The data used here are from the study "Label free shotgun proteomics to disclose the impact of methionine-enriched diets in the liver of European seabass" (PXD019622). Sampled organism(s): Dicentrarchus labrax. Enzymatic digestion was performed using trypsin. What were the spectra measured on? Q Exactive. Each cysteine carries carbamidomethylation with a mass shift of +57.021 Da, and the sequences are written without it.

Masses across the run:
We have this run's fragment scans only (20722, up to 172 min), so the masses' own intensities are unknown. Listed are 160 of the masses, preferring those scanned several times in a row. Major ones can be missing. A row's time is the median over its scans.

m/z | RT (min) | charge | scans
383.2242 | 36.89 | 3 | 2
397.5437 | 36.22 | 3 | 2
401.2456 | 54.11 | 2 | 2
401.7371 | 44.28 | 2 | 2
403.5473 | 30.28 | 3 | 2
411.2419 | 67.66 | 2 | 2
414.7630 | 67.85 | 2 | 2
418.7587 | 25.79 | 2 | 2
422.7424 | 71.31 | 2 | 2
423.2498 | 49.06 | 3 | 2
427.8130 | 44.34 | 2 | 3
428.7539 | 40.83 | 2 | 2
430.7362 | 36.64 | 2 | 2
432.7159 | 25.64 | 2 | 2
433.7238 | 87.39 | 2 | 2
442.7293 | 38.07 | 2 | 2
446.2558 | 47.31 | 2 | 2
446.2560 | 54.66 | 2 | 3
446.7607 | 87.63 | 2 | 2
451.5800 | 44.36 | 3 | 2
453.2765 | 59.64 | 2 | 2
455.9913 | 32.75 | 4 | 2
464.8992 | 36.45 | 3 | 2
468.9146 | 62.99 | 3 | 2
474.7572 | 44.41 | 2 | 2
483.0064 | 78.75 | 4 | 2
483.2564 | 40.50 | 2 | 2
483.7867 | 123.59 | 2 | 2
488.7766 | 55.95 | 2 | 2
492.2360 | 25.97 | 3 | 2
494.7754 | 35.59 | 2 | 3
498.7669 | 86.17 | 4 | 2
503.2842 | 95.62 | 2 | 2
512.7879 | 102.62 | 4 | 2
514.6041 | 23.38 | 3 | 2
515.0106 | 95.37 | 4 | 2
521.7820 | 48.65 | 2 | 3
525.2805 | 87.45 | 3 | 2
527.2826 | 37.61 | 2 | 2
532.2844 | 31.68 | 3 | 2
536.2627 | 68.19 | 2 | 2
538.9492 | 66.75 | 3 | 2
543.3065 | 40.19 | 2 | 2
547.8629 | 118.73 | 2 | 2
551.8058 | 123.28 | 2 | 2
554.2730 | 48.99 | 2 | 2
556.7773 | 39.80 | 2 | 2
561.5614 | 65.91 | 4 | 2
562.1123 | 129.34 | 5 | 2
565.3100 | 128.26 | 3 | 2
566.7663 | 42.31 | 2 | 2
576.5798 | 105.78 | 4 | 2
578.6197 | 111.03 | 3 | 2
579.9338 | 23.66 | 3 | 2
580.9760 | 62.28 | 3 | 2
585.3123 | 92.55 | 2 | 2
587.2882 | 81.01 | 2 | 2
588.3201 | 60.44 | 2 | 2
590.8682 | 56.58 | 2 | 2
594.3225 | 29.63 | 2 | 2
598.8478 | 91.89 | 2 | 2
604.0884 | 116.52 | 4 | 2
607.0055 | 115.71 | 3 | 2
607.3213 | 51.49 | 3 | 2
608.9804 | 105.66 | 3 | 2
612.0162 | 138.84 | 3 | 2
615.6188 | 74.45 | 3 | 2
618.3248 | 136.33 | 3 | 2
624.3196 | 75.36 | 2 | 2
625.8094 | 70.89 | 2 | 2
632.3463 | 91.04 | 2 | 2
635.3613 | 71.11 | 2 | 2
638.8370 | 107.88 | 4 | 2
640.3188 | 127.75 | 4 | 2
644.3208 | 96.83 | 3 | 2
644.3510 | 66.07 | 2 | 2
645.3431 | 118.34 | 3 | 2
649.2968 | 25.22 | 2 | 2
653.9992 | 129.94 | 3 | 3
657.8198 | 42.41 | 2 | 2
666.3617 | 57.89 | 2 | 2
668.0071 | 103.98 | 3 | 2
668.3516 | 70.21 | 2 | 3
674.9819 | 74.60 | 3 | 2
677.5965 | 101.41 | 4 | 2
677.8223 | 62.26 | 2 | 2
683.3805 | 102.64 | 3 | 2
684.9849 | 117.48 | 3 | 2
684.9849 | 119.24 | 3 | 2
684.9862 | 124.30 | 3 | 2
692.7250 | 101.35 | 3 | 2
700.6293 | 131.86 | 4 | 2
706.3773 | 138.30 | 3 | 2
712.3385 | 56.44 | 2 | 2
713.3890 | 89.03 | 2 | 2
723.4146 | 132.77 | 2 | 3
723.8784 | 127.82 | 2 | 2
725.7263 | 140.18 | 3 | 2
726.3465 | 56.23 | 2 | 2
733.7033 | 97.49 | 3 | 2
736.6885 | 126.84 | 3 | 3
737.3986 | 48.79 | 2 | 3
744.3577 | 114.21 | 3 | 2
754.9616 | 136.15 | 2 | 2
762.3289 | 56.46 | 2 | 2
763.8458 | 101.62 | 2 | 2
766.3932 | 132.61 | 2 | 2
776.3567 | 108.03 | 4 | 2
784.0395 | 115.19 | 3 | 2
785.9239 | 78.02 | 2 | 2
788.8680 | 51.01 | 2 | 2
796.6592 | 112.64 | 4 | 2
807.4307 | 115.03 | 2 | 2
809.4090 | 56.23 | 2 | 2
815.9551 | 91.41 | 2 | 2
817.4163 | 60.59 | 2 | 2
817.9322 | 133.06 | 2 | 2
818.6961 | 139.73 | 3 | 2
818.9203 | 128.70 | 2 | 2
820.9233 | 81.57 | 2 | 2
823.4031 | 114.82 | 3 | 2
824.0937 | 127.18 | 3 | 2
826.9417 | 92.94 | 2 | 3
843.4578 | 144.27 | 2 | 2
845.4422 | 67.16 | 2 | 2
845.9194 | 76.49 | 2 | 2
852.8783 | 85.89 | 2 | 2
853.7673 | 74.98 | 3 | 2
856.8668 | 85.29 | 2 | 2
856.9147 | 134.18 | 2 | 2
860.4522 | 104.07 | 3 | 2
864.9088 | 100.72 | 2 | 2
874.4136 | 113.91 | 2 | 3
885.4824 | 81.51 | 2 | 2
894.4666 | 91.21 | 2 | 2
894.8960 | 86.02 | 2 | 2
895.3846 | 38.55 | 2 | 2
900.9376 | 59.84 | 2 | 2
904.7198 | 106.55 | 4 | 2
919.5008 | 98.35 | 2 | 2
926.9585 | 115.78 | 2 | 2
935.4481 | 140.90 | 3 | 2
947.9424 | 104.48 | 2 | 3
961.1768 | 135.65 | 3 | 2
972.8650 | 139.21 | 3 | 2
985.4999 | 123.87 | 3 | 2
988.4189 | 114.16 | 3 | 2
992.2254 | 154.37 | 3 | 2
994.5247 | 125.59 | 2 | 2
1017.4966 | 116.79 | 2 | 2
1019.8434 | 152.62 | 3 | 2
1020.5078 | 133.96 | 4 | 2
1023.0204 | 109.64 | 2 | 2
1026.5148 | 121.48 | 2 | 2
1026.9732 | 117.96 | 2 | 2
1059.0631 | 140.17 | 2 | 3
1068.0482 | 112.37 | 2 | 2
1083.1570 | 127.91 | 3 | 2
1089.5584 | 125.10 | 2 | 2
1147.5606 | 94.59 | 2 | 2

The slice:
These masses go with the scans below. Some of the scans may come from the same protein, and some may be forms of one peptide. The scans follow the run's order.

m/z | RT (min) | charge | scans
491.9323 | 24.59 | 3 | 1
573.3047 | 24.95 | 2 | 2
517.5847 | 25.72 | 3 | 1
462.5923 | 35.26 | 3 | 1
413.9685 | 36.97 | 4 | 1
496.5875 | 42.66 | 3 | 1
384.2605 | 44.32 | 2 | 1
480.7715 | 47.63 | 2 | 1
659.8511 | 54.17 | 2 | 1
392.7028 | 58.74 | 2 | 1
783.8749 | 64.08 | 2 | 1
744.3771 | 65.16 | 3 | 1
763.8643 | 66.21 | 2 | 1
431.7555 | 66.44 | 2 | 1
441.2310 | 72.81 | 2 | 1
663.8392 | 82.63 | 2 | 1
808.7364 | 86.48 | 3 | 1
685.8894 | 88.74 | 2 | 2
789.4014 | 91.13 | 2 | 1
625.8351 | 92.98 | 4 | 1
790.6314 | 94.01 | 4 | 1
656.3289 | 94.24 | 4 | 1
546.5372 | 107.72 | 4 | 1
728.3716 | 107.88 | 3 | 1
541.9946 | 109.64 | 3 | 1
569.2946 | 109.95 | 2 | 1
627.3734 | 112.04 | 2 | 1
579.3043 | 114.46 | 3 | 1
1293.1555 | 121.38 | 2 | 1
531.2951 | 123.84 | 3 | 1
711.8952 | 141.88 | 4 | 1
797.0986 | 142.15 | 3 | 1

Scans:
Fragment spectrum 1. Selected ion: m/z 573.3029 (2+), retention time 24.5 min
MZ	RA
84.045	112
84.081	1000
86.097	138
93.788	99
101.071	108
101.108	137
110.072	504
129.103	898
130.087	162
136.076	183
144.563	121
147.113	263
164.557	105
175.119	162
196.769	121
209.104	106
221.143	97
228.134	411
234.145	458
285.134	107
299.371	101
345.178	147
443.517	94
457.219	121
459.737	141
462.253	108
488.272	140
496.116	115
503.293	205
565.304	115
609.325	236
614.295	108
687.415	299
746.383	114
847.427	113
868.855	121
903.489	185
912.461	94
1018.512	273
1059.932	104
Suggested sequence: AGVATHFVESK
Estimated confidence: 99%
Source protein: 3-hydroxyisobutyryl-CoA hydrolase (A0A8P4GEC5)
Fragment matches:
147.113 y1
234.145 y2
462.253 y4
609.325 y5
746.383 y6
847.427 y7
459.737 y8^2
228.134 b3
912.461 b9
129.103 y1-H2O
130.087 y1-NH3
345.178 y3-H2O
101.071 a2
457.219 ATHF internal
84.045 Imm-E-H2O
84.081 Imm-K-NH3
101.108 Imm-K
110.072 Imm-H

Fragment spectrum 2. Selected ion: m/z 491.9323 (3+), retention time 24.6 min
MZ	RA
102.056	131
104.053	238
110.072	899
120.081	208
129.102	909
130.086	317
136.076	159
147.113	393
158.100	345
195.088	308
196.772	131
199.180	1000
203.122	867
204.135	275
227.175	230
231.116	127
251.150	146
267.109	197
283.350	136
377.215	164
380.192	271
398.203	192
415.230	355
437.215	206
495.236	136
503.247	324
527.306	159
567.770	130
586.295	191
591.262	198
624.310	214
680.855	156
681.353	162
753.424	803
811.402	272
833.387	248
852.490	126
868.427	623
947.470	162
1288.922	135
Suggested sequence: ILIEHGPQGNPNGK
Estimated confidence: 99%
Source protein: RRM domain-containing protein (grsf1, A0A8C4IJA8)
Fragment matches:
147.113 y1
204.135 y2
415.230 y4
586.295 y6
811.402 y8
868.427 y9
503.247 y10^2
567.770 y11^2
624.310 y12^2
680.855 y13^2
227.175 b2
129.102 y1-H2O
130.086 y1-NH3
398.203 y4-NH3
199.180 a2
195.088 HG internal
267.109 EH internal
380.192 IEH internal
437.215 IEHG internal
102.056 Imm-E
110.072 Imm-H
681.353 y13^2 M+1

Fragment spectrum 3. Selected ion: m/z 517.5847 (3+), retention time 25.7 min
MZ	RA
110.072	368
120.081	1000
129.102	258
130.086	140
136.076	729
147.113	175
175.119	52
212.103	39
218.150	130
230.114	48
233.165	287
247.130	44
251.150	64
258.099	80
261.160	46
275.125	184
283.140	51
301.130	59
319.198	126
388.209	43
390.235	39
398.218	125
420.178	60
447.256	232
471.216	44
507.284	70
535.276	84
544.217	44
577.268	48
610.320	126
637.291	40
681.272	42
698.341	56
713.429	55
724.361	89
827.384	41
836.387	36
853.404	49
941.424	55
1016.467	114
Suggested sequence: FLHHYENYGATAK
Estimated confidence: 99%
Source protein: Protein disulfide-isomerase A5 (pdia5, A0A8C4E663)
Fragment matches:
147.113 y1
218.150 y2
319.198 y3
390.235 y4
447.256 y5
610.320 y6
724.361 y7
853.404 y8
1016.467 y9
577.268 y10^2
261.160 b2
398.218 b3
535.276 b4
698.341 b5
827.384 b6
941.424 b7
471.216 b7^2
129.102 y1-H2O
130.086 y1-NH3
233.165 a2
507.284 a4
212.103 GAT-H2O internal
230.114 GAT internal
247.130 HH-CO internal
251.150 LH internal
275.125 HH internal
301.130 HY internal
388.209 LHH internal
544.217 HYEN internal
110.072 Imm-H
120.081 Imm-F
136.076 Imm-Y

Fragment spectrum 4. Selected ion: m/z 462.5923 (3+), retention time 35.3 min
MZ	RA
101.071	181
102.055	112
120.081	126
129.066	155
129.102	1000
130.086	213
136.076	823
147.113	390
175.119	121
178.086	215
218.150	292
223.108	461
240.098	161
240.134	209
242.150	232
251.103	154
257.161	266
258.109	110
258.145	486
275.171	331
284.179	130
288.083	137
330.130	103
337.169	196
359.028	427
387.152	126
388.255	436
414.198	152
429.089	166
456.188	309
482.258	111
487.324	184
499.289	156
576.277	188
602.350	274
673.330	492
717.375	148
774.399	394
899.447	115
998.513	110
Suggested sequence: IKEQLGDDVIQK
Estimated confidence: 99%
Source protein: Phosphomannomutase (pmm2, A0A8P4K2Y2)
Fragment matches:
147.113 y1
275.171 y2
388.255 y3
487.324 y4
602.350 y5
717.375 y6
774.399 y7
499.289 b4
899.447 b8
998.513 b9
129.102 y1-H2O
130.086 y1-NH3
257.161 y2-H2O
258.145 y2-NH3
482.258 b4-NH3
288.083 GDD internal
330.130 DDV internal
387.152 GDDV internal
414.198 QLGD internal
101.071 Imm-Q
102.055 Imm-E

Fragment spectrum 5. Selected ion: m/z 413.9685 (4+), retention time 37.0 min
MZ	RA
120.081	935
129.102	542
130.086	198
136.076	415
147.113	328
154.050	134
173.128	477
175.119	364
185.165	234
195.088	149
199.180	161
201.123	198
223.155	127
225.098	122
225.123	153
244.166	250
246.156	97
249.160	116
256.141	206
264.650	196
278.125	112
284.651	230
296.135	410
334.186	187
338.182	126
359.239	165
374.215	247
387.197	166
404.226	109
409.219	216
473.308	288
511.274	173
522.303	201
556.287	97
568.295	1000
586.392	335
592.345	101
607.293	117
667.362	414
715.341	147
Suggested sequence: ASHIFTESLVGHQAR
Estimated confidence: 99%
Source protein: Unconventional myosin-Ib (myo1b, A0A8C4HEV1)
Fragment matches:
175.119 y1
246.156 y2
374.215 y3
511.274 y4
256.141 y4^2
568.295 y5
284.651 y5^2
667.362 y6
334.186 y6^2
296.135 b3
409.219 b4
556.287 b5
278.125 b3-H2O
173.128 SL-CO internal
195.088 GH internal
201.123 SL internal
225.098 SH internal
338.182 SHI internal
120.081 Imm-F

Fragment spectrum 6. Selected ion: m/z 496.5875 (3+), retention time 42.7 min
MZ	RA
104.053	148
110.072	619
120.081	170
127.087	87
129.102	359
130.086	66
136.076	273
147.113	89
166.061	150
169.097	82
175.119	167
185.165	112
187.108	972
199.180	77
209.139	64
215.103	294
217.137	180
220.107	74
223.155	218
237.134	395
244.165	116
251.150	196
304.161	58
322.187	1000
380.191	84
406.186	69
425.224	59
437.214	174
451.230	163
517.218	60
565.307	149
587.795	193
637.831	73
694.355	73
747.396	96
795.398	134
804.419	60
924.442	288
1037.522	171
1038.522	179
Suggested sequence: DVVHIETEKDFR
Estimated confidence: 99%
Source protein: Protein disulfide-isomerase A5 (pdia5, A0A8C4E663)
Fragment matches:
175.119 y1
322.187 y2
437.214 y3
565.307 y4
694.355 y5
795.398 y6
924.442 y7
1037.522 y8
587.795 y9^2
425.224 y10^3
215.103 b2
451.230 b4
187.108 a2
209.139 VH-CO internal
223.155 HI-CO internal
237.134 VH internal
251.150 HI internal
380.191 HIE internal
110.072 Imm-H
120.081 Imm-F
1038.522 y8 M+1

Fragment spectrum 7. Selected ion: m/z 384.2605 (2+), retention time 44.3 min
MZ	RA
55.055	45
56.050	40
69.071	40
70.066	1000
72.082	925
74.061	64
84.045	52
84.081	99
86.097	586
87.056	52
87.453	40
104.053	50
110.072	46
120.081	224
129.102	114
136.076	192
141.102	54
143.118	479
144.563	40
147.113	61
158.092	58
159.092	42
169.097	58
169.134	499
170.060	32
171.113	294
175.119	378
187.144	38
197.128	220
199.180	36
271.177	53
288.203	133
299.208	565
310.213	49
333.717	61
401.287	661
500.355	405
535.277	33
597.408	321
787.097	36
Suggested sequence: VAPVLIR
Estimated confidence: 85%
Source protein: Glycylpeptide N-tetradecanoyltransferase (nmt1a, A0A8C4HDV4)
Fragment matches:
175.119 y1
288.203 y2
401.287 y3
500.355 y4
597.408 y5
299.208 y5^2
171.113 b2
158.092 y1-NH3
271.177 y2-NH3
143.118 a2
141.102 AP-CO internal
169.097 AP internal
169.134 PV-CO internal
197.128 PV internal
310.213 PVL internal
70.066 Imm-P
72.082 Imm-V
86.097 Imm-L/I

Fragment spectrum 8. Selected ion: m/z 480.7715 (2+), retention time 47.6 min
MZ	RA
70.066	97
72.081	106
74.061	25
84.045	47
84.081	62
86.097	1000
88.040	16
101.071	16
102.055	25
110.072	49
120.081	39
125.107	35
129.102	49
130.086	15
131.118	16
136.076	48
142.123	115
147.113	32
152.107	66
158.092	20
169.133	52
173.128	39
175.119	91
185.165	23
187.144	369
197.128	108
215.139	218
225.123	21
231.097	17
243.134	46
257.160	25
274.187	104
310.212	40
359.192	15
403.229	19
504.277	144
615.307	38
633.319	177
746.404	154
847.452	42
Suggested sequence: LTLETEVR
Estimated confidence: 99%
Source protein: Desmoplakin a (LOC127373778, A0A8C4HWH1)
Fragment matches:
175.119 y1
274.187 y2
403.229 y3
504.277 y4
633.319 y5
746.404 y6
847.452 y7
215.139 b2
158.092 y1-NH3
257.160 y2-NH3
615.307 y5-H2O
197.128 b2-H2O
310.212 b3-H2O
187.144 a2
225.123 LE-H2O internal
231.097 ET internal
243.134 LE internal
72.081 Imm-V
74.061 Imm-T
84.045 Imm-E-H2O
86.097 Imm-L/I
102.055 Imm-E

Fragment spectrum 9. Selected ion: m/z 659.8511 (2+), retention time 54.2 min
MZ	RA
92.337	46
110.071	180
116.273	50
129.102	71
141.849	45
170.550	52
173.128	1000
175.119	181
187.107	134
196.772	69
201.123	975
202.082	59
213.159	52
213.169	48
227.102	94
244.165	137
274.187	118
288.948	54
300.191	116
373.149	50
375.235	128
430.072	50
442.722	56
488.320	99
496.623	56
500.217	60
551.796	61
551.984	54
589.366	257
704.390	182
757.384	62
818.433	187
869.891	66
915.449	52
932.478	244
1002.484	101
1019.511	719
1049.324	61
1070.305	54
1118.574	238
Suggested sequence: SLVSNNDTLTVR
Estimated confidence: 99%
Source protein: Acyl-CoA dehydrogenase family member 11 (ACAD11, E6ZIY7)
Fragment matches:
175.119 y1
274.187 y2
375.235 y3
488.320 y4
589.366 y5
704.390 y6
818.433 y7
932.478 y8
1019.511 y9
1118.574 y10
201.123 b2
300.191 b3
915.449 y8-NH3
1002.484 y9-NH3
173.128 a2
187.107 VS internal
202.082 SN internal
213.159 LV internal

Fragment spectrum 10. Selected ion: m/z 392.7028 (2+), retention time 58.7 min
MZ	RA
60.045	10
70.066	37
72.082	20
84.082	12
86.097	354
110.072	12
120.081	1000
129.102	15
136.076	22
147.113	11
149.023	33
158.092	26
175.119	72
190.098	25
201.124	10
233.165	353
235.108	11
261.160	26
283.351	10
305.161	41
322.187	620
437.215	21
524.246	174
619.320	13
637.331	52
Suggested sequence: FVGYGNK
Estimated confidence: 85%
Source protein: Ig-like domain-containing protein (LOC127358033, A0A8P4GB16)
Fragment matches:
147.113 y1
261.160 y2
637.331 y6
524.246 b5
129.102 y1-H2O
72.082 Imm-V
84.082 Imm-K-NH3
120.081 Imm-F
136.076 Imm-Y

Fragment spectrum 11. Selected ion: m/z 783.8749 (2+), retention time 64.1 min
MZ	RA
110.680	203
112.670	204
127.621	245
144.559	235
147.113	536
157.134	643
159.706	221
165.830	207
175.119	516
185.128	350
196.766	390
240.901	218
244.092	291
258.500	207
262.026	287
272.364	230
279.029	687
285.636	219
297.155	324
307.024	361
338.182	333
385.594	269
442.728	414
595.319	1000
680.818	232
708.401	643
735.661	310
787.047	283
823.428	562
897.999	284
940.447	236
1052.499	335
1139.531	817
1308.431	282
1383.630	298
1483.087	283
Suggested sequence: ALDQSDNDISAVYR
Estimated confidence: 99%
Source protein: Cytokine-like nuclear factor N-PAC (glyr1, A0A8P4FWY2)
Fragment matches:
175.119 y1
338.182 y2
595.319 y5
708.401 y6
823.428 y7
1052.499 y9
1139.531 y10
185.128 b2
157.134 a2

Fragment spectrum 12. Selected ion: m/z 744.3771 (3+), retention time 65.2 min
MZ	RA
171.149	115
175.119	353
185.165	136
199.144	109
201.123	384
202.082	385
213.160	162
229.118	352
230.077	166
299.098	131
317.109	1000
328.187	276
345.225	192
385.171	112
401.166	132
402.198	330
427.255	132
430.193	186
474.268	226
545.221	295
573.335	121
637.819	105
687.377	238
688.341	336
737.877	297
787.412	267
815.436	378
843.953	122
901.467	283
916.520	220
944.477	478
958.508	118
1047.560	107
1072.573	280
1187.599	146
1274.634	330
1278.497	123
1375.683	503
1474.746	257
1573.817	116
Suggested sequence: SGGDIDIVVTSDKEQNVEAVR
Estimated confidence: 99%
Source protein: Non-canonical purine NTP phosphatase/PRRC1 domain-containing protein (prrc1, A0A8P4GJ82)
Fragment matches:
175.119 y1
345.225 y3
474.268 y4
573.335 y5
687.377 y6
815.436 y7
944.477 y8
1072.573 y9
1187.599 y10
1274.634 y11
637.819 y11^2
1375.683 y12
688.341 y12^2
1474.746 y13
737.877 y13^2
1573.817 y14
787.412 y14^2
843.953 y15^2
901.467 y16^2
202.082 b3
317.109 b4
430.193 b5
545.221 b6
299.098 b4-H2O
402.198 a5
171.149 VV-CO internal
185.165 IV-CO internal
199.144 VV internal
201.123 VT internal
213.160 IV internal
229.118 DI internal
230.077 GGD internal
328.187 DIV internal
401.166 GDID internal
427.255 DIVV internal

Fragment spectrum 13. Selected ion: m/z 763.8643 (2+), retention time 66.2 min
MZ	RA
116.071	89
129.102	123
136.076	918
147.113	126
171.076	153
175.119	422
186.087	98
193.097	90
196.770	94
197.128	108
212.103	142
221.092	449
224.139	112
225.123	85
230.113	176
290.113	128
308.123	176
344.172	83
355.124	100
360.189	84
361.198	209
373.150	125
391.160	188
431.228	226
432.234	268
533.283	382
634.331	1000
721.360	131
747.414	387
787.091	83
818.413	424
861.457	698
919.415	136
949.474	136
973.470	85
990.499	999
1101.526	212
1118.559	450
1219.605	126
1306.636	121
Suggested sequence: YGSTQENLTTAWR
Estimated confidence: 99%
Source protein: Alpha-N-acetylglucosaminidase (naglu, A0A8C4HXA3)
Fragment matches:
175.119 y1
361.198 y2
432.234 y3
533.283 y4
634.331 y5
747.414 y6
861.457 y7
431.228 y7^2
990.499 y8
1118.559 y9
1219.605 y10
1306.636 y11
221.092 b2
308.123 b3
344.172 y2-NH3
973.470 y8-NH3
1101.526 y9-NH3
290.113 b3-H2O
391.160 b4-H2O
193.097 a2
212.103 TQ-H2O internal
230.113 TQ internal
136.076 Imm-Y

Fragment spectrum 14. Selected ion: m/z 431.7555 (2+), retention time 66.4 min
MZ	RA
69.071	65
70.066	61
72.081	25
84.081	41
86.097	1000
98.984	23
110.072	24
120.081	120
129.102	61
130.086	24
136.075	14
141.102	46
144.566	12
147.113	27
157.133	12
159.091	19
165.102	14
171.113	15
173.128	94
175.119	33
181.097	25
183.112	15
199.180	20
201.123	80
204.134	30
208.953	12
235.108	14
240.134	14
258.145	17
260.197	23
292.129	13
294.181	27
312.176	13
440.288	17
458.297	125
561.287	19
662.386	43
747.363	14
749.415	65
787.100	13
Suggested sequence: ISGFPTLK
Estimated confidence: 99%
Source protein: Protein disulfide-isomerase A5 (pdia5, A0A8C4E663)
Fragment matches:
147.113 y1
260.197 y2
458.297 y4
662.386 y6
749.415 y7
201.123 b2
258.145 b3
129.102 y1-H2O
130.086 y1-NH3
440.288 y4-H2O
294.181 y5-H2O^2
183.112 b2-H2O
240.134 b3-H2O
173.128 a2
292.129 SGF internal
70.066 Imm-P
84.081 Imm-K-NH3
86.097 Imm-L/I
120.081 Imm-F

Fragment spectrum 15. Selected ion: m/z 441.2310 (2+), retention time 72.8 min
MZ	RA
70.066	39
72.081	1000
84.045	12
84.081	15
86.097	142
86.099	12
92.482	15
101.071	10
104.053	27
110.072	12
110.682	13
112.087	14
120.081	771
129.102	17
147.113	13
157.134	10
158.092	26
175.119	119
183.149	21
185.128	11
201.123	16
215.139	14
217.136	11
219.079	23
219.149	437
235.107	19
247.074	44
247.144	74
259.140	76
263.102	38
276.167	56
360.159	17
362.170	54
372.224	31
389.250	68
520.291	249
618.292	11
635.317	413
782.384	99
Suggested sequence: VFDMLTR
Estimated confidence: 99%
Source protein: RNA helicase (LOC127349463, A0A8C4EDY4)
Fragment matches:
175.119 y1
276.167 y2
389.250 y3
520.291 y4
635.317 y5
782.384 y6
247.144 b2
362.170 b3
158.092 y1-NH3
259.140 y2-NH3
372.224 y3-NH3
618.292 y5-NH3
219.149 a2
215.139 LT internal
219.079 DM-CO internal
235.107 FD-CO internal
247.074 DM internal
263.102 FD internal
360.159 DML internal
72.081 Imm-V
86.097 Imm-L/I
104.053 Imm-M
112.087 Imm-R-NH3
120.081 Imm-F

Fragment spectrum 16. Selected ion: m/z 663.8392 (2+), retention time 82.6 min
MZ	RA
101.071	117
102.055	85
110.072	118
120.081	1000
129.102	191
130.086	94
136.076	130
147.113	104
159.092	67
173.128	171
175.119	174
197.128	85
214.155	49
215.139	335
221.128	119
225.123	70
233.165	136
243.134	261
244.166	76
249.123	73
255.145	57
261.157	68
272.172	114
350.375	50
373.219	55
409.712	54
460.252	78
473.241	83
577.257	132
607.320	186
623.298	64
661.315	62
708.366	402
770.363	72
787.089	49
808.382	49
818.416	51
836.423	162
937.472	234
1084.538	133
Suggested sequence: ELFTQTFSTPR
Estimated confidence: 99%
Source protein: Ribosome biogenesis protein BRX1 homolog (bxdc2, A0A8C4HBV4)
Fragment matches:
175.119 y1
272.172 y2
373.219 y3
460.252 y4
607.320 y5
708.366 y6
836.423 y7
937.472 y8
1084.538 y9
243.134 b2
255.145 y2-NH3
818.416 y7-H2O
409.712 y7-H2O^2
225.123 b2-H2O
473.241 b4-H2O
102.055 a1
215.139 a2
221.128 FT-CO internal
233.165 LF-CO internal
249.123 FT internal
261.157 LF internal
101.071 Imm-Q
120.081 Imm-F

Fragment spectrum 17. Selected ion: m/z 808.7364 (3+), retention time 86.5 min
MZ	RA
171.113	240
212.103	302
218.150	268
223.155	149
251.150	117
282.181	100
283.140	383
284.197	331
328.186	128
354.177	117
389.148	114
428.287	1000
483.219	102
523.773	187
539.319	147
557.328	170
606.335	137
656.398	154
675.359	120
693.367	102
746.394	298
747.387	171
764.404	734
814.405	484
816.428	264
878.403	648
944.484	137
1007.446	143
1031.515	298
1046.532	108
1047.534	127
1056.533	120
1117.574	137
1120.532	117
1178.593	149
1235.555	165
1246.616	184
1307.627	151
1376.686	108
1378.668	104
Suggested sequence: HLLGNASAPNAAEFSQCVEPLAK
Estimated confidence: 99%
Source protein: Acyl-CoA dehydrogenase family member 11 (ACAD11, E6ZIY7)
Fragment matches:
218.150 y2
428.287 y4
557.328 y5
656.398 y6
816.428 y7
944.484 y8
1031.515 y9
1178.593 y10
1307.627 y11
1378.668 y12
251.150 b2
606.335 b6
693.367 b7
764.404 b8
1046.532 b11
523.773 b11^2
1117.574 b12
1246.616 b13
539.319 y5-H2O
675.359 b7-H2O
746.394 b8-H2O
223.155 a2
171.113 LG internal
212.103 PN internal
282.181 PLA internal
283.140 APN internal
284.197 LLG internal
354.177 APNA internal
389.148 CVE internal
483.219 PNAAE internal
1047.534 b11 M+1

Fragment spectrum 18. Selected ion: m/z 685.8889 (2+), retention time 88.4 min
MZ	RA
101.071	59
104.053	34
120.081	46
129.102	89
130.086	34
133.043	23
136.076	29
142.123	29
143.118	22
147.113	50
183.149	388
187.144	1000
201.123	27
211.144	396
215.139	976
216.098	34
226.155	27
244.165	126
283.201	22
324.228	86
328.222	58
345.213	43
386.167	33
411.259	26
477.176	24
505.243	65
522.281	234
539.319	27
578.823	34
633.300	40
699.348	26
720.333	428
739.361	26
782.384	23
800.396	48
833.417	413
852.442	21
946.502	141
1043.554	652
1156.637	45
Suggested sequence: no reliable match

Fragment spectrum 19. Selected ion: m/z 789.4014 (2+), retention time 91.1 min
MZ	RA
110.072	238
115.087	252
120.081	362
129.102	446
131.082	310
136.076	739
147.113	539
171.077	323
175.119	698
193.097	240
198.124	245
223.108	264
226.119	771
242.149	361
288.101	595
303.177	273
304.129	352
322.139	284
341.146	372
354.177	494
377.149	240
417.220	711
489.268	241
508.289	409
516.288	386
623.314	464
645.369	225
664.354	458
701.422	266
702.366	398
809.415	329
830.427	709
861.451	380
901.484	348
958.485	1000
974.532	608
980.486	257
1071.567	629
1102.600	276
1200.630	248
Suggested sequence: YSPQQLCVLDNIK
Estimated confidence: 99%
Source protein: HEAT repeat containing 3 (A0A8P4JW97)
Fragment matches:
147.113 y1
489.268 y4
701.422 y6
861.451 y7
974.532 y8
1102.600 y9
664.354 y11^2
129.102 y1-H2O
223.108 a2
354.177 PQQ internal
136.076 Imm-Y

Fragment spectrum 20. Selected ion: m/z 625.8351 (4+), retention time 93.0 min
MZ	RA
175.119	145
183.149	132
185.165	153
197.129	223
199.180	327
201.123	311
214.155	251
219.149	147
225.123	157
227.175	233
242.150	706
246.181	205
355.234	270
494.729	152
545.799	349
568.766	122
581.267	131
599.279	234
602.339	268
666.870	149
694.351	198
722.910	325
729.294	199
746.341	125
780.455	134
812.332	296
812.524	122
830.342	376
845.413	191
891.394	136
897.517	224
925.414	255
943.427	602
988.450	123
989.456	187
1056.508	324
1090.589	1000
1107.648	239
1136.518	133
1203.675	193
Suggested sequence: AQNHYDTLIIQLPAYREEVVK
Estimated confidence: 90%
Source protein: Desmoplakin a (LOC127373778, A0A8C4HWH1)
Fragment matches:
246.181 y2
1090.589 y9
545.799 y9^2
1203.675 y10
602.339 y10^2
722.910 y12^2
729.294 b6
830.342 b7
943.427 b8
1056.508 b9
812.332 b7-H2O
925.414 b8-H2O
199.180 LI-CO internal
214.155 IQ-CO internal
227.175 LI internal
242.150 IQ internal
355.234 IIQ internal
746.341 PAYREE internal
Likely co-fragmented peptide: IDTHNIIVNQLVFPDSERPCK (4+), giving b5 581.267, b6 694.351, y7 891.394, y8 988.450

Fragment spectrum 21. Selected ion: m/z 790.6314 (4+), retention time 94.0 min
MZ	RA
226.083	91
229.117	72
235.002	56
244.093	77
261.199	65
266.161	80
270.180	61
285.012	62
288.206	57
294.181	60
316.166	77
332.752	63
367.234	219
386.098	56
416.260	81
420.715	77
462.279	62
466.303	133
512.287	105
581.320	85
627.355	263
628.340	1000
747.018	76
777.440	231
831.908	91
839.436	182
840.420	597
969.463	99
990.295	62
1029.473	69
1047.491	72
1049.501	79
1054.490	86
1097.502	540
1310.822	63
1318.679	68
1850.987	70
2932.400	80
Suggested sequence: HKPFAPVPCGNLTENWNEVEPDPNQLR with an M+1 precursor
Estimated confidence: 90%
Source protein: Homogentisate 1,2-dioxygenase (HGD, E6ZIJ5)
Fragment matches:
288.206 y2
416.260 y3
627.355 y5
839.436 y7
266.161 b2
581.320 b5
777.440 b7
1318.679 b12
831.908 b15^2
1054.490 y18-NH3^2
294.181 PVP internal
316.166 PFA internal
512.287 PFAPV internal

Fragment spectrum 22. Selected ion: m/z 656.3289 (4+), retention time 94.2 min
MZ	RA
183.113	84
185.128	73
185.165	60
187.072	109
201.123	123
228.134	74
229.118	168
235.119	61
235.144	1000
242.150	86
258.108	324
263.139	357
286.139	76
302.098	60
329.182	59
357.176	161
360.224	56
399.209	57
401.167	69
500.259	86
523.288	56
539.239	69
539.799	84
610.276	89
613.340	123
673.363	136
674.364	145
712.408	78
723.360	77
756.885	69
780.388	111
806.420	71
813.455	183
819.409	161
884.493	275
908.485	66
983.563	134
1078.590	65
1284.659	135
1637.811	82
Suggested sequence: YVLAGMNVHPAEFDGLKQEYNVK
Estimated confidence: 90%
Source protein: Protein disulfide-isomerase A5 (pdia5, A0A8C4E663)
Fragment matches:
360.224 y3
523.288 y4
780.388 y6
908.485 y7
1078.590 y9
539.799 y9^2
1637.811 y14
819.409 y14^2
263.139 b2
235.144 a2
242.150 LAG internal
286.139 DGL internal

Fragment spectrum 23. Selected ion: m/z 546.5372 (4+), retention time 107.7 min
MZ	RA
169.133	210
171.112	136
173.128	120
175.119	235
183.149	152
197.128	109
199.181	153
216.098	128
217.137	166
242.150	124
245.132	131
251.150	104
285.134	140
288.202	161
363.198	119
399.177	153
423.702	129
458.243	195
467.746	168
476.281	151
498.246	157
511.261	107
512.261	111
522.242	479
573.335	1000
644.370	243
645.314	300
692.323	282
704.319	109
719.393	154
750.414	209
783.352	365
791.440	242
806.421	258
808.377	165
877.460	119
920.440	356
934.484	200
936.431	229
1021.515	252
Suggested sequence: NFHVFYQLLSGASDDTLKK
Estimated confidence: 90%
Source protein: Unconventional myosin-Ib (myo1b, A0A8C4HEV1)
Fragment matches:
719.393 y6
806.421 y7
877.460 y8
934.484 y9
467.746 y9^2
1021.515 y10
511.261 y10^2
399.177 b3
498.246 b4
645.314 b5
808.377 b6
936.431 b7
216.098 SGA internal

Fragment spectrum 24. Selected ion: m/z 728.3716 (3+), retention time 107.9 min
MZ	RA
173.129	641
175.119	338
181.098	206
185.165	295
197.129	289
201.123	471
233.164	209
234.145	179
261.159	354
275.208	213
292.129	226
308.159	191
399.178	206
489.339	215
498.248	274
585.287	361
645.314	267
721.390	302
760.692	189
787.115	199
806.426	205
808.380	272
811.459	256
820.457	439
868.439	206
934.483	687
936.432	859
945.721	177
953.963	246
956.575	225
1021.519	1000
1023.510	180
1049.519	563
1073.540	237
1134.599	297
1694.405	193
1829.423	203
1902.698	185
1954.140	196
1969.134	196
Same neutral mass as scan 23, at another charge and at about the same time. The peaks in common include scan 23's b3, b4, b5, b6, b7, y7, y9 and y10.
Suggested sequence: NFHVFYQLLSGASDDTLKK
Estimated confidence: 90%
Source protein: Unconventional myosin-Ib (myo1b, A0A8C4HEV1)
Fragment matches:
275.208 y2
489.339 y4
806.426 y7
934.483 y9
1021.519 y10
1134.599 y11
399.178 b3
498.248 b4
645.314 b5
808.380 b6
936.432 b7
1049.519 b8
173.129 LS-CO internal
201.123 LS internal
292.129 YQ internal

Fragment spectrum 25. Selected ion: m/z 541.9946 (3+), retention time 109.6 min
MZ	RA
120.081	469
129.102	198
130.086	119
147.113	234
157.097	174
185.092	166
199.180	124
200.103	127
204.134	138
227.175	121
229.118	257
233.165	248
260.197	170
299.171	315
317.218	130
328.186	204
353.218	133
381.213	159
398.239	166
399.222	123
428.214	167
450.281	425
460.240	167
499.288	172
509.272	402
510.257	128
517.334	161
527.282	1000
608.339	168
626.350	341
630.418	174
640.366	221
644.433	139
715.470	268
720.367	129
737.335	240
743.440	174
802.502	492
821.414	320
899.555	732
Suggested sequence: QAVVEVVPSASALIIK
Estimated confidence: 99%
Source protein: Large ribosomal subunit protein uL11 (rpl12, A0A8C4I484)
Fragment matches:
147.113 y1
260.197 y2
644.433 y6
715.470 y7
802.502 y8
899.555 y9
450.281 y9^2
200.103 b2
299.171 b3
398.239 b4
527.282 b5
626.350 b6
129.102 y1-H2O
130.086 y1-NH3
381.213 b4-NH3
509.272 b5-H2O
510.257 b5-NH3
608.339 b6-H2O
499.288 a5
157.097 PS-CO internal
185.092 PS internal
199.180 LI-CO internal
227.175 LI internal
229.118 VE internal
328.186 VVE internal
399.222 AVVE internal

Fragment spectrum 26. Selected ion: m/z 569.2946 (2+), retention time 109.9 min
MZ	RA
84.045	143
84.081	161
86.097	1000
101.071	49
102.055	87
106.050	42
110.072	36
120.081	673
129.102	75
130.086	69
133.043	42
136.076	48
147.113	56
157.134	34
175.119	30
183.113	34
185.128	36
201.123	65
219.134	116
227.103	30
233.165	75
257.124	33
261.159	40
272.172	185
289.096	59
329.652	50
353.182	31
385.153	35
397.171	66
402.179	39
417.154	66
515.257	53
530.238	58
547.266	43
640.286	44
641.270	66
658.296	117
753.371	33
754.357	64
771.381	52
Suggested sequence: QLCQQLFLS with an M+1 precursor
Estimated confidence: 99%
Source protein: Phosphomannomutase (pmm2, A0A8P4K2Y2)
Fragment matches:
106.050 y1
219.134 y2
402.179 b3
530.238 b4
658.296 b5
771.381 b6
201.123 y2-H2O
385.153 b3-NH3
640.286 b5-H2O
641.270 b5-NH3
753.371 b6-H2O
754.357 b6-NH3
101.071 a1
233.165 LF-CO internal
257.124 QQ internal
261.159 LF internal
289.096 CQ internal
417.154 CQQ internal
84.045 Imm-Q-NH3
86.097 Imm-L/I
120.081 Imm-F
133.043 Imm-C(cam)

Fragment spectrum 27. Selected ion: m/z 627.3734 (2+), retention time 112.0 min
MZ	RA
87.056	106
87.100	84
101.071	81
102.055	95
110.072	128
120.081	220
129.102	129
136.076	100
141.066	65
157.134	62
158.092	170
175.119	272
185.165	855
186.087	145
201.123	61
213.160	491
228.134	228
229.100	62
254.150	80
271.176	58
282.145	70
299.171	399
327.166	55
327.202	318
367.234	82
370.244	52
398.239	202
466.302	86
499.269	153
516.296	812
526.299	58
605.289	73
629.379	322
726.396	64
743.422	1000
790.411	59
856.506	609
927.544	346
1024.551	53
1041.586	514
Suggested sequence: VLNALNLPMIR
Estimated confidence: 99%
Source protein: 3-hydroxyisobutyryl-CoA hydrolase (A0A8P4GEC5)
Fragment matches:
175.119 y1
516.296 y4
629.379 y5
743.422 y6
856.506 y7
927.544 y8
1041.586 y9
213.160 b2
327.202 b3
398.239 b4
158.092 y1-NH3
271.176 y2-NH3
499.269 y4-NH3
726.396 y6-NH3
1024.551 y9-NH3
185.165 a2
370.244 a4
186.087 NA internal
228.134 LN internal
229.100 PM internal
299.171 LNA internal
87.056 Imm-N

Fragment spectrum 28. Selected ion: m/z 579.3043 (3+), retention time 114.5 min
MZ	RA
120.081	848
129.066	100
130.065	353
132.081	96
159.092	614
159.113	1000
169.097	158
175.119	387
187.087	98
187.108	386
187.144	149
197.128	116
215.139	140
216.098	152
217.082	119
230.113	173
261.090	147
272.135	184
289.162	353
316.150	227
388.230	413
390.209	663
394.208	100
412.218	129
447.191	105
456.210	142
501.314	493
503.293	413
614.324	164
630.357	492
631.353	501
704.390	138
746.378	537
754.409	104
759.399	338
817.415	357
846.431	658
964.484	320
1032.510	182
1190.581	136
Suggested sequence: AGSLTLTQFADQITNR
Estimated confidence: 99%
Source protein: Desmoplakin a (LOC127373778, A0A8C4HWH1)
Fragment matches:
175.119 y1
289.162 y2
390.209 y3
503.293 y4
631.353 y5
746.378 y6
817.415 y7
964.484 y8
129.066 b2
216.098 b3
272.135 y2-NH3
614.324 y5-NH3
412.218 b5-H2O
754.409 b8-H2O
187.144 LT-CO internal
197.128 LT-H2O internal
215.139 LT internal
230.113 TQ internal
120.081 Imm-F

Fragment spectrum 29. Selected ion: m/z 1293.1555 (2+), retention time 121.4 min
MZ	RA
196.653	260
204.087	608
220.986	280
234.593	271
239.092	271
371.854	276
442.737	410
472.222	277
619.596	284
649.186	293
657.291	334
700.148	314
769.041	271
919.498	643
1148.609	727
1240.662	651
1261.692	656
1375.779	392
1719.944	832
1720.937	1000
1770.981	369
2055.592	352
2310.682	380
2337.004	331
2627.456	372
Suggested sequence: QYSTGQSNPTFLIQTPSNSFVLR
Estimated confidence: 60%
Source protein: Acyl-CoA dehydrogenase family member 11 (ACAD11, E6ZIY7), if the peptide is right
Fragment matches:
919.498 y8
1148.609 y10
1261.692 y11
1719.944 y15
1720.937 y15 M+1

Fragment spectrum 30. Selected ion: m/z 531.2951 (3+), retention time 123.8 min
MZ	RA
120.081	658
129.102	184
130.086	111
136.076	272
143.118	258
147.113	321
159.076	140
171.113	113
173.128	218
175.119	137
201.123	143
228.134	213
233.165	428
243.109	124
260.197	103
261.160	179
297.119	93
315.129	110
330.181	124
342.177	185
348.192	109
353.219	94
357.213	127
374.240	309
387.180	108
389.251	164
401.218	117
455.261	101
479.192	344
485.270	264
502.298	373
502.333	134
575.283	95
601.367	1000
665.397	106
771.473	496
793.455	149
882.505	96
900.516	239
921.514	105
Suggested sequence: LFSASSVEGIVQNLK
Estimated confidence: 99%
Source protein: 3-hydroxyisobutyryl-CoA hydrolase (A0A8P4GEC5)
Fragment matches:
147.113 y1
260.197 y2
374.240 y3
502.298 y4
601.367 y5
771.473 y7
900.516 y8
261.160 b2
348.192 b3
129.102 y1-H2O
130.086 y1-NH3
357.213 y3-NH3
485.270 y4-NH3
882.505 y8-H2O
330.181 b3-H2O
401.218 b4-H2O
575.283 b6-H2O
233.165 a2
143.118 GI-CO internal
159.076 SA internal
171.113 GI internal
228.134 VQ internal
243.109 QN internal
342.177 VQN internal
455.261 IVQN internal
120.081 Imm-F

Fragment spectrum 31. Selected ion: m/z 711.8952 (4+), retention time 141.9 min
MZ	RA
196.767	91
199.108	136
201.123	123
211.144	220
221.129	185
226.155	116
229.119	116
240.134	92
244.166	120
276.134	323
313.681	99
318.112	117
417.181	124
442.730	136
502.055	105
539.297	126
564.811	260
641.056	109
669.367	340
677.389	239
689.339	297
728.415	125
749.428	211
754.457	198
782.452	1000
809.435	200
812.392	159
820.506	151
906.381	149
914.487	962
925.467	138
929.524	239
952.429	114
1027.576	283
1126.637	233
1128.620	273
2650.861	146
Suggested sequence: RVNLEGIFQAVYTAGVVLPKPVGTCR
Estimated confidence: 90%
Source protein: Glycylpeptide N-tetradecanoyltransferase (nmt1a, A0A8C4HDV4)
Fragment matches:
689.339 y6
914.487 y8
1027.576 y9
1126.637 y10
677.389 y13^2
809.435 y15^2
669.367 b6
782.452 b7
929.524 b8
1128.620 b10
564.811 b10^2
754.457 a7
211.144 LP internal
226.155 PK internal
276.134 FQ internal

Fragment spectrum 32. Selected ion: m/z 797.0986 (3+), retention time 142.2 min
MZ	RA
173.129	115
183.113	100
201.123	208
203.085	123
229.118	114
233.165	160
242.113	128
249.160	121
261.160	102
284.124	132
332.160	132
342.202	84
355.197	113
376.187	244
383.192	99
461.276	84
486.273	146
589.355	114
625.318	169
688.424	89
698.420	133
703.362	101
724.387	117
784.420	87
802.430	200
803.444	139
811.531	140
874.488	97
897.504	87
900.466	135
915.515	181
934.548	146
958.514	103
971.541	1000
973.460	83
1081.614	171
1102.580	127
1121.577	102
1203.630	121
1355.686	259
Suggested sequence: LSSSTQVVLLSATMPADVLEVTK
Estimated confidence: 99%
Source protein: RNA helicase (LOC127349463, A0A8C4EDY4)
Fragment matches:
589.355 y5
688.424 y6
803.444 y7
874.488 y8
971.541 y9
486.273 y9^2
1102.580 y10
1203.630 y11
201.123 b2
703.362 b7
802.430 b8
915.515 b9
183.113 b2-H2O
784.420 b8-H2O
897.504 b9-H2O
173.129 a2
229.118 EV internal
284.124 PAD internal
342.202 VLE internal
383.192 PADV internal
625.318 PADVLE internal

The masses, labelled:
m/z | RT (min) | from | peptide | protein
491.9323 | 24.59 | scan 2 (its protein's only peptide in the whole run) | ILIEHGPQGNPNGK | grsf1 (rests on one peptide)
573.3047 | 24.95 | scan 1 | AGVATHFVESK | 3-hydroxyisobutyryl-CoA hydrolase (A0A8P4GEC5)
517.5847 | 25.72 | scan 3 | FLHHYENYGATAK | pdia5
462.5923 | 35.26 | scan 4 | IKEQLGDDVIQK | pmm2
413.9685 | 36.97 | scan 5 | ASHIFTESLVGHQAR | myo1b
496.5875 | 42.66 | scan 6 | DVVHIETEKDFR | pdia5
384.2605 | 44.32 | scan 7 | VAPVLIR | nmt1a
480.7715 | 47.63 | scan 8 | LTLETEVR | Desmoplakin a (A0A8C4HWH1)
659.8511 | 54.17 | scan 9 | SLVSNNDTLTVR | ACAD11
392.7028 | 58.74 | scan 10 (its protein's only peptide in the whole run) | FVGYGNK | Ig-like domain-containing protein (A0A8P4GB16) (rests on one peptide)
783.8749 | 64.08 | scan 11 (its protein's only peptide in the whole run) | ALDQSDNDISAVYR | glyr1 (rests on one peptide)
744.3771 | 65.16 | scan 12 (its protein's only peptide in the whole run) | SGGDIDIVVTSDKEQNVEAVR | prrc1 (rests on one peptide)
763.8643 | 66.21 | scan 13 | YGSTQENLTTAWR | naglu
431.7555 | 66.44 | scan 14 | ISGFPTLK | pdia5
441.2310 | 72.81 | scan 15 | VFDMLTR | RNA helicase (A0A8C4EDY4)
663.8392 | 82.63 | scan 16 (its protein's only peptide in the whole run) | ELFTQTFSTPR | bxdc2 (rests on one peptide)
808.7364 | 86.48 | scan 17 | HLLGNASAPNAAEFSQCVEPLAK | ACAD11
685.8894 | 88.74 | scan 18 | unknown | -
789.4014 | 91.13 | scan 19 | YSPQQLCVLDNIK | HEAT repeat containing 3 (A0A8P4JW97)
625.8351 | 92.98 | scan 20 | AQNHYDTLIIQLPAYREEVVK | Desmoplakin a (A0A8C4HWH1)
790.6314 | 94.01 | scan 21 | HKPFAPVPCGNLTENWNEVEPDPNQLR with an M+1 precursor | HGD
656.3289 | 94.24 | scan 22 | YVLAGMNVHPAEFDGLKQEYNVK | pdia5
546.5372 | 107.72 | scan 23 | NFHVFYQLLSGASDDTLKK | myo1b
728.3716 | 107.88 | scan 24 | NFHVFYQLLSGASDDTLKK | myo1b
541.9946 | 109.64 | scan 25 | QAVVEVVPSASALIIK | rpl12
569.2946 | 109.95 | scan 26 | QLCQQLFLS with an M+1 precursor | pmm2
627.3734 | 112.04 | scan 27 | VLNALNLPMIR | 3-hydroxyisobutyryl-CoA hydrolase (A0A8P4GEC5)
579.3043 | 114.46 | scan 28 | AGSLTLTQFADQITNR | Desmoplakin a (A0A8C4HWH1)
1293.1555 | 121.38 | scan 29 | QYSTGQSNPTFLIQTPSNSFVLR (uncertain) | ACAD11, if the peptide is right
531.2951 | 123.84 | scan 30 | LFSASSVEGIVQNLK | 3-hydroxyisobutyryl-CoA hydrolase (A0A8P4GEC5)
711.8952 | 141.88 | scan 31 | RVNLEGIFQAVYTAGVVLPKPVGTCR | nmt1a
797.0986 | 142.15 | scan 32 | LSSSTQVVLLSATMPADVLEVTK | RNA helicase (A0A8C4EDY4)

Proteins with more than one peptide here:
- Scans 1, 27 and 30: 3 peptides of 3-hydroxyisobutyryl-CoA hydrolase (A0A8P4GEC5). These scans cover residues 43-53, 197-207 and 258-272 of its 373 residues.
- Scans 3, 6, 14 and 22: 4 peptides of Protein disulfide-isomerase A5 (pdia5, A0A8C4E663). These scans cover residues 160-171, 211-233, 246-258 and 357-364 of its 528 residues.
- Scans 4 and 26: 2 peptides of Phosphomannomutase (pmm2, A0A8P4K2Y2). These scans cover residues 55-66 and 242-250 of its 250 residues.
- Scans 5, 23 and 24: 2 peptides of Unconventional myosin-Ib (myo1b, A0A8C4HEV1). These scans cover residues 201-219 and 600-614 of its 1166 residues.
- Scans 7 and 31: 2 peptides of Glycylpeptide N-tetradecanoyltransferase (nmt1a, A0A8C4HDV4). These scans cover residues 245-251 and 256-281 of its 481 residues.
- Scans 8, 20 and 28: 3 peptides of Desmoplakin a (LOC127373778, A0A8C4HWH1). These scans cover residues 617-637, 1690-1697 and 2397-2412 of its 2716 residues.
- Scans 9 and 17: 2 peptides of Acyl-CoA dehydrogenase family member 11 (ACAD11, E6ZIY7). These scans cover residues 27-38 and 319-341 of its 788 residues. Scan 29 may belong here too.
- Scans 15 and 32: 2 peptides of RNA helicase (LOC127349463, A0A8C4EDY4). These scans cover residues 207-213 and 248-270 of its 451 residues.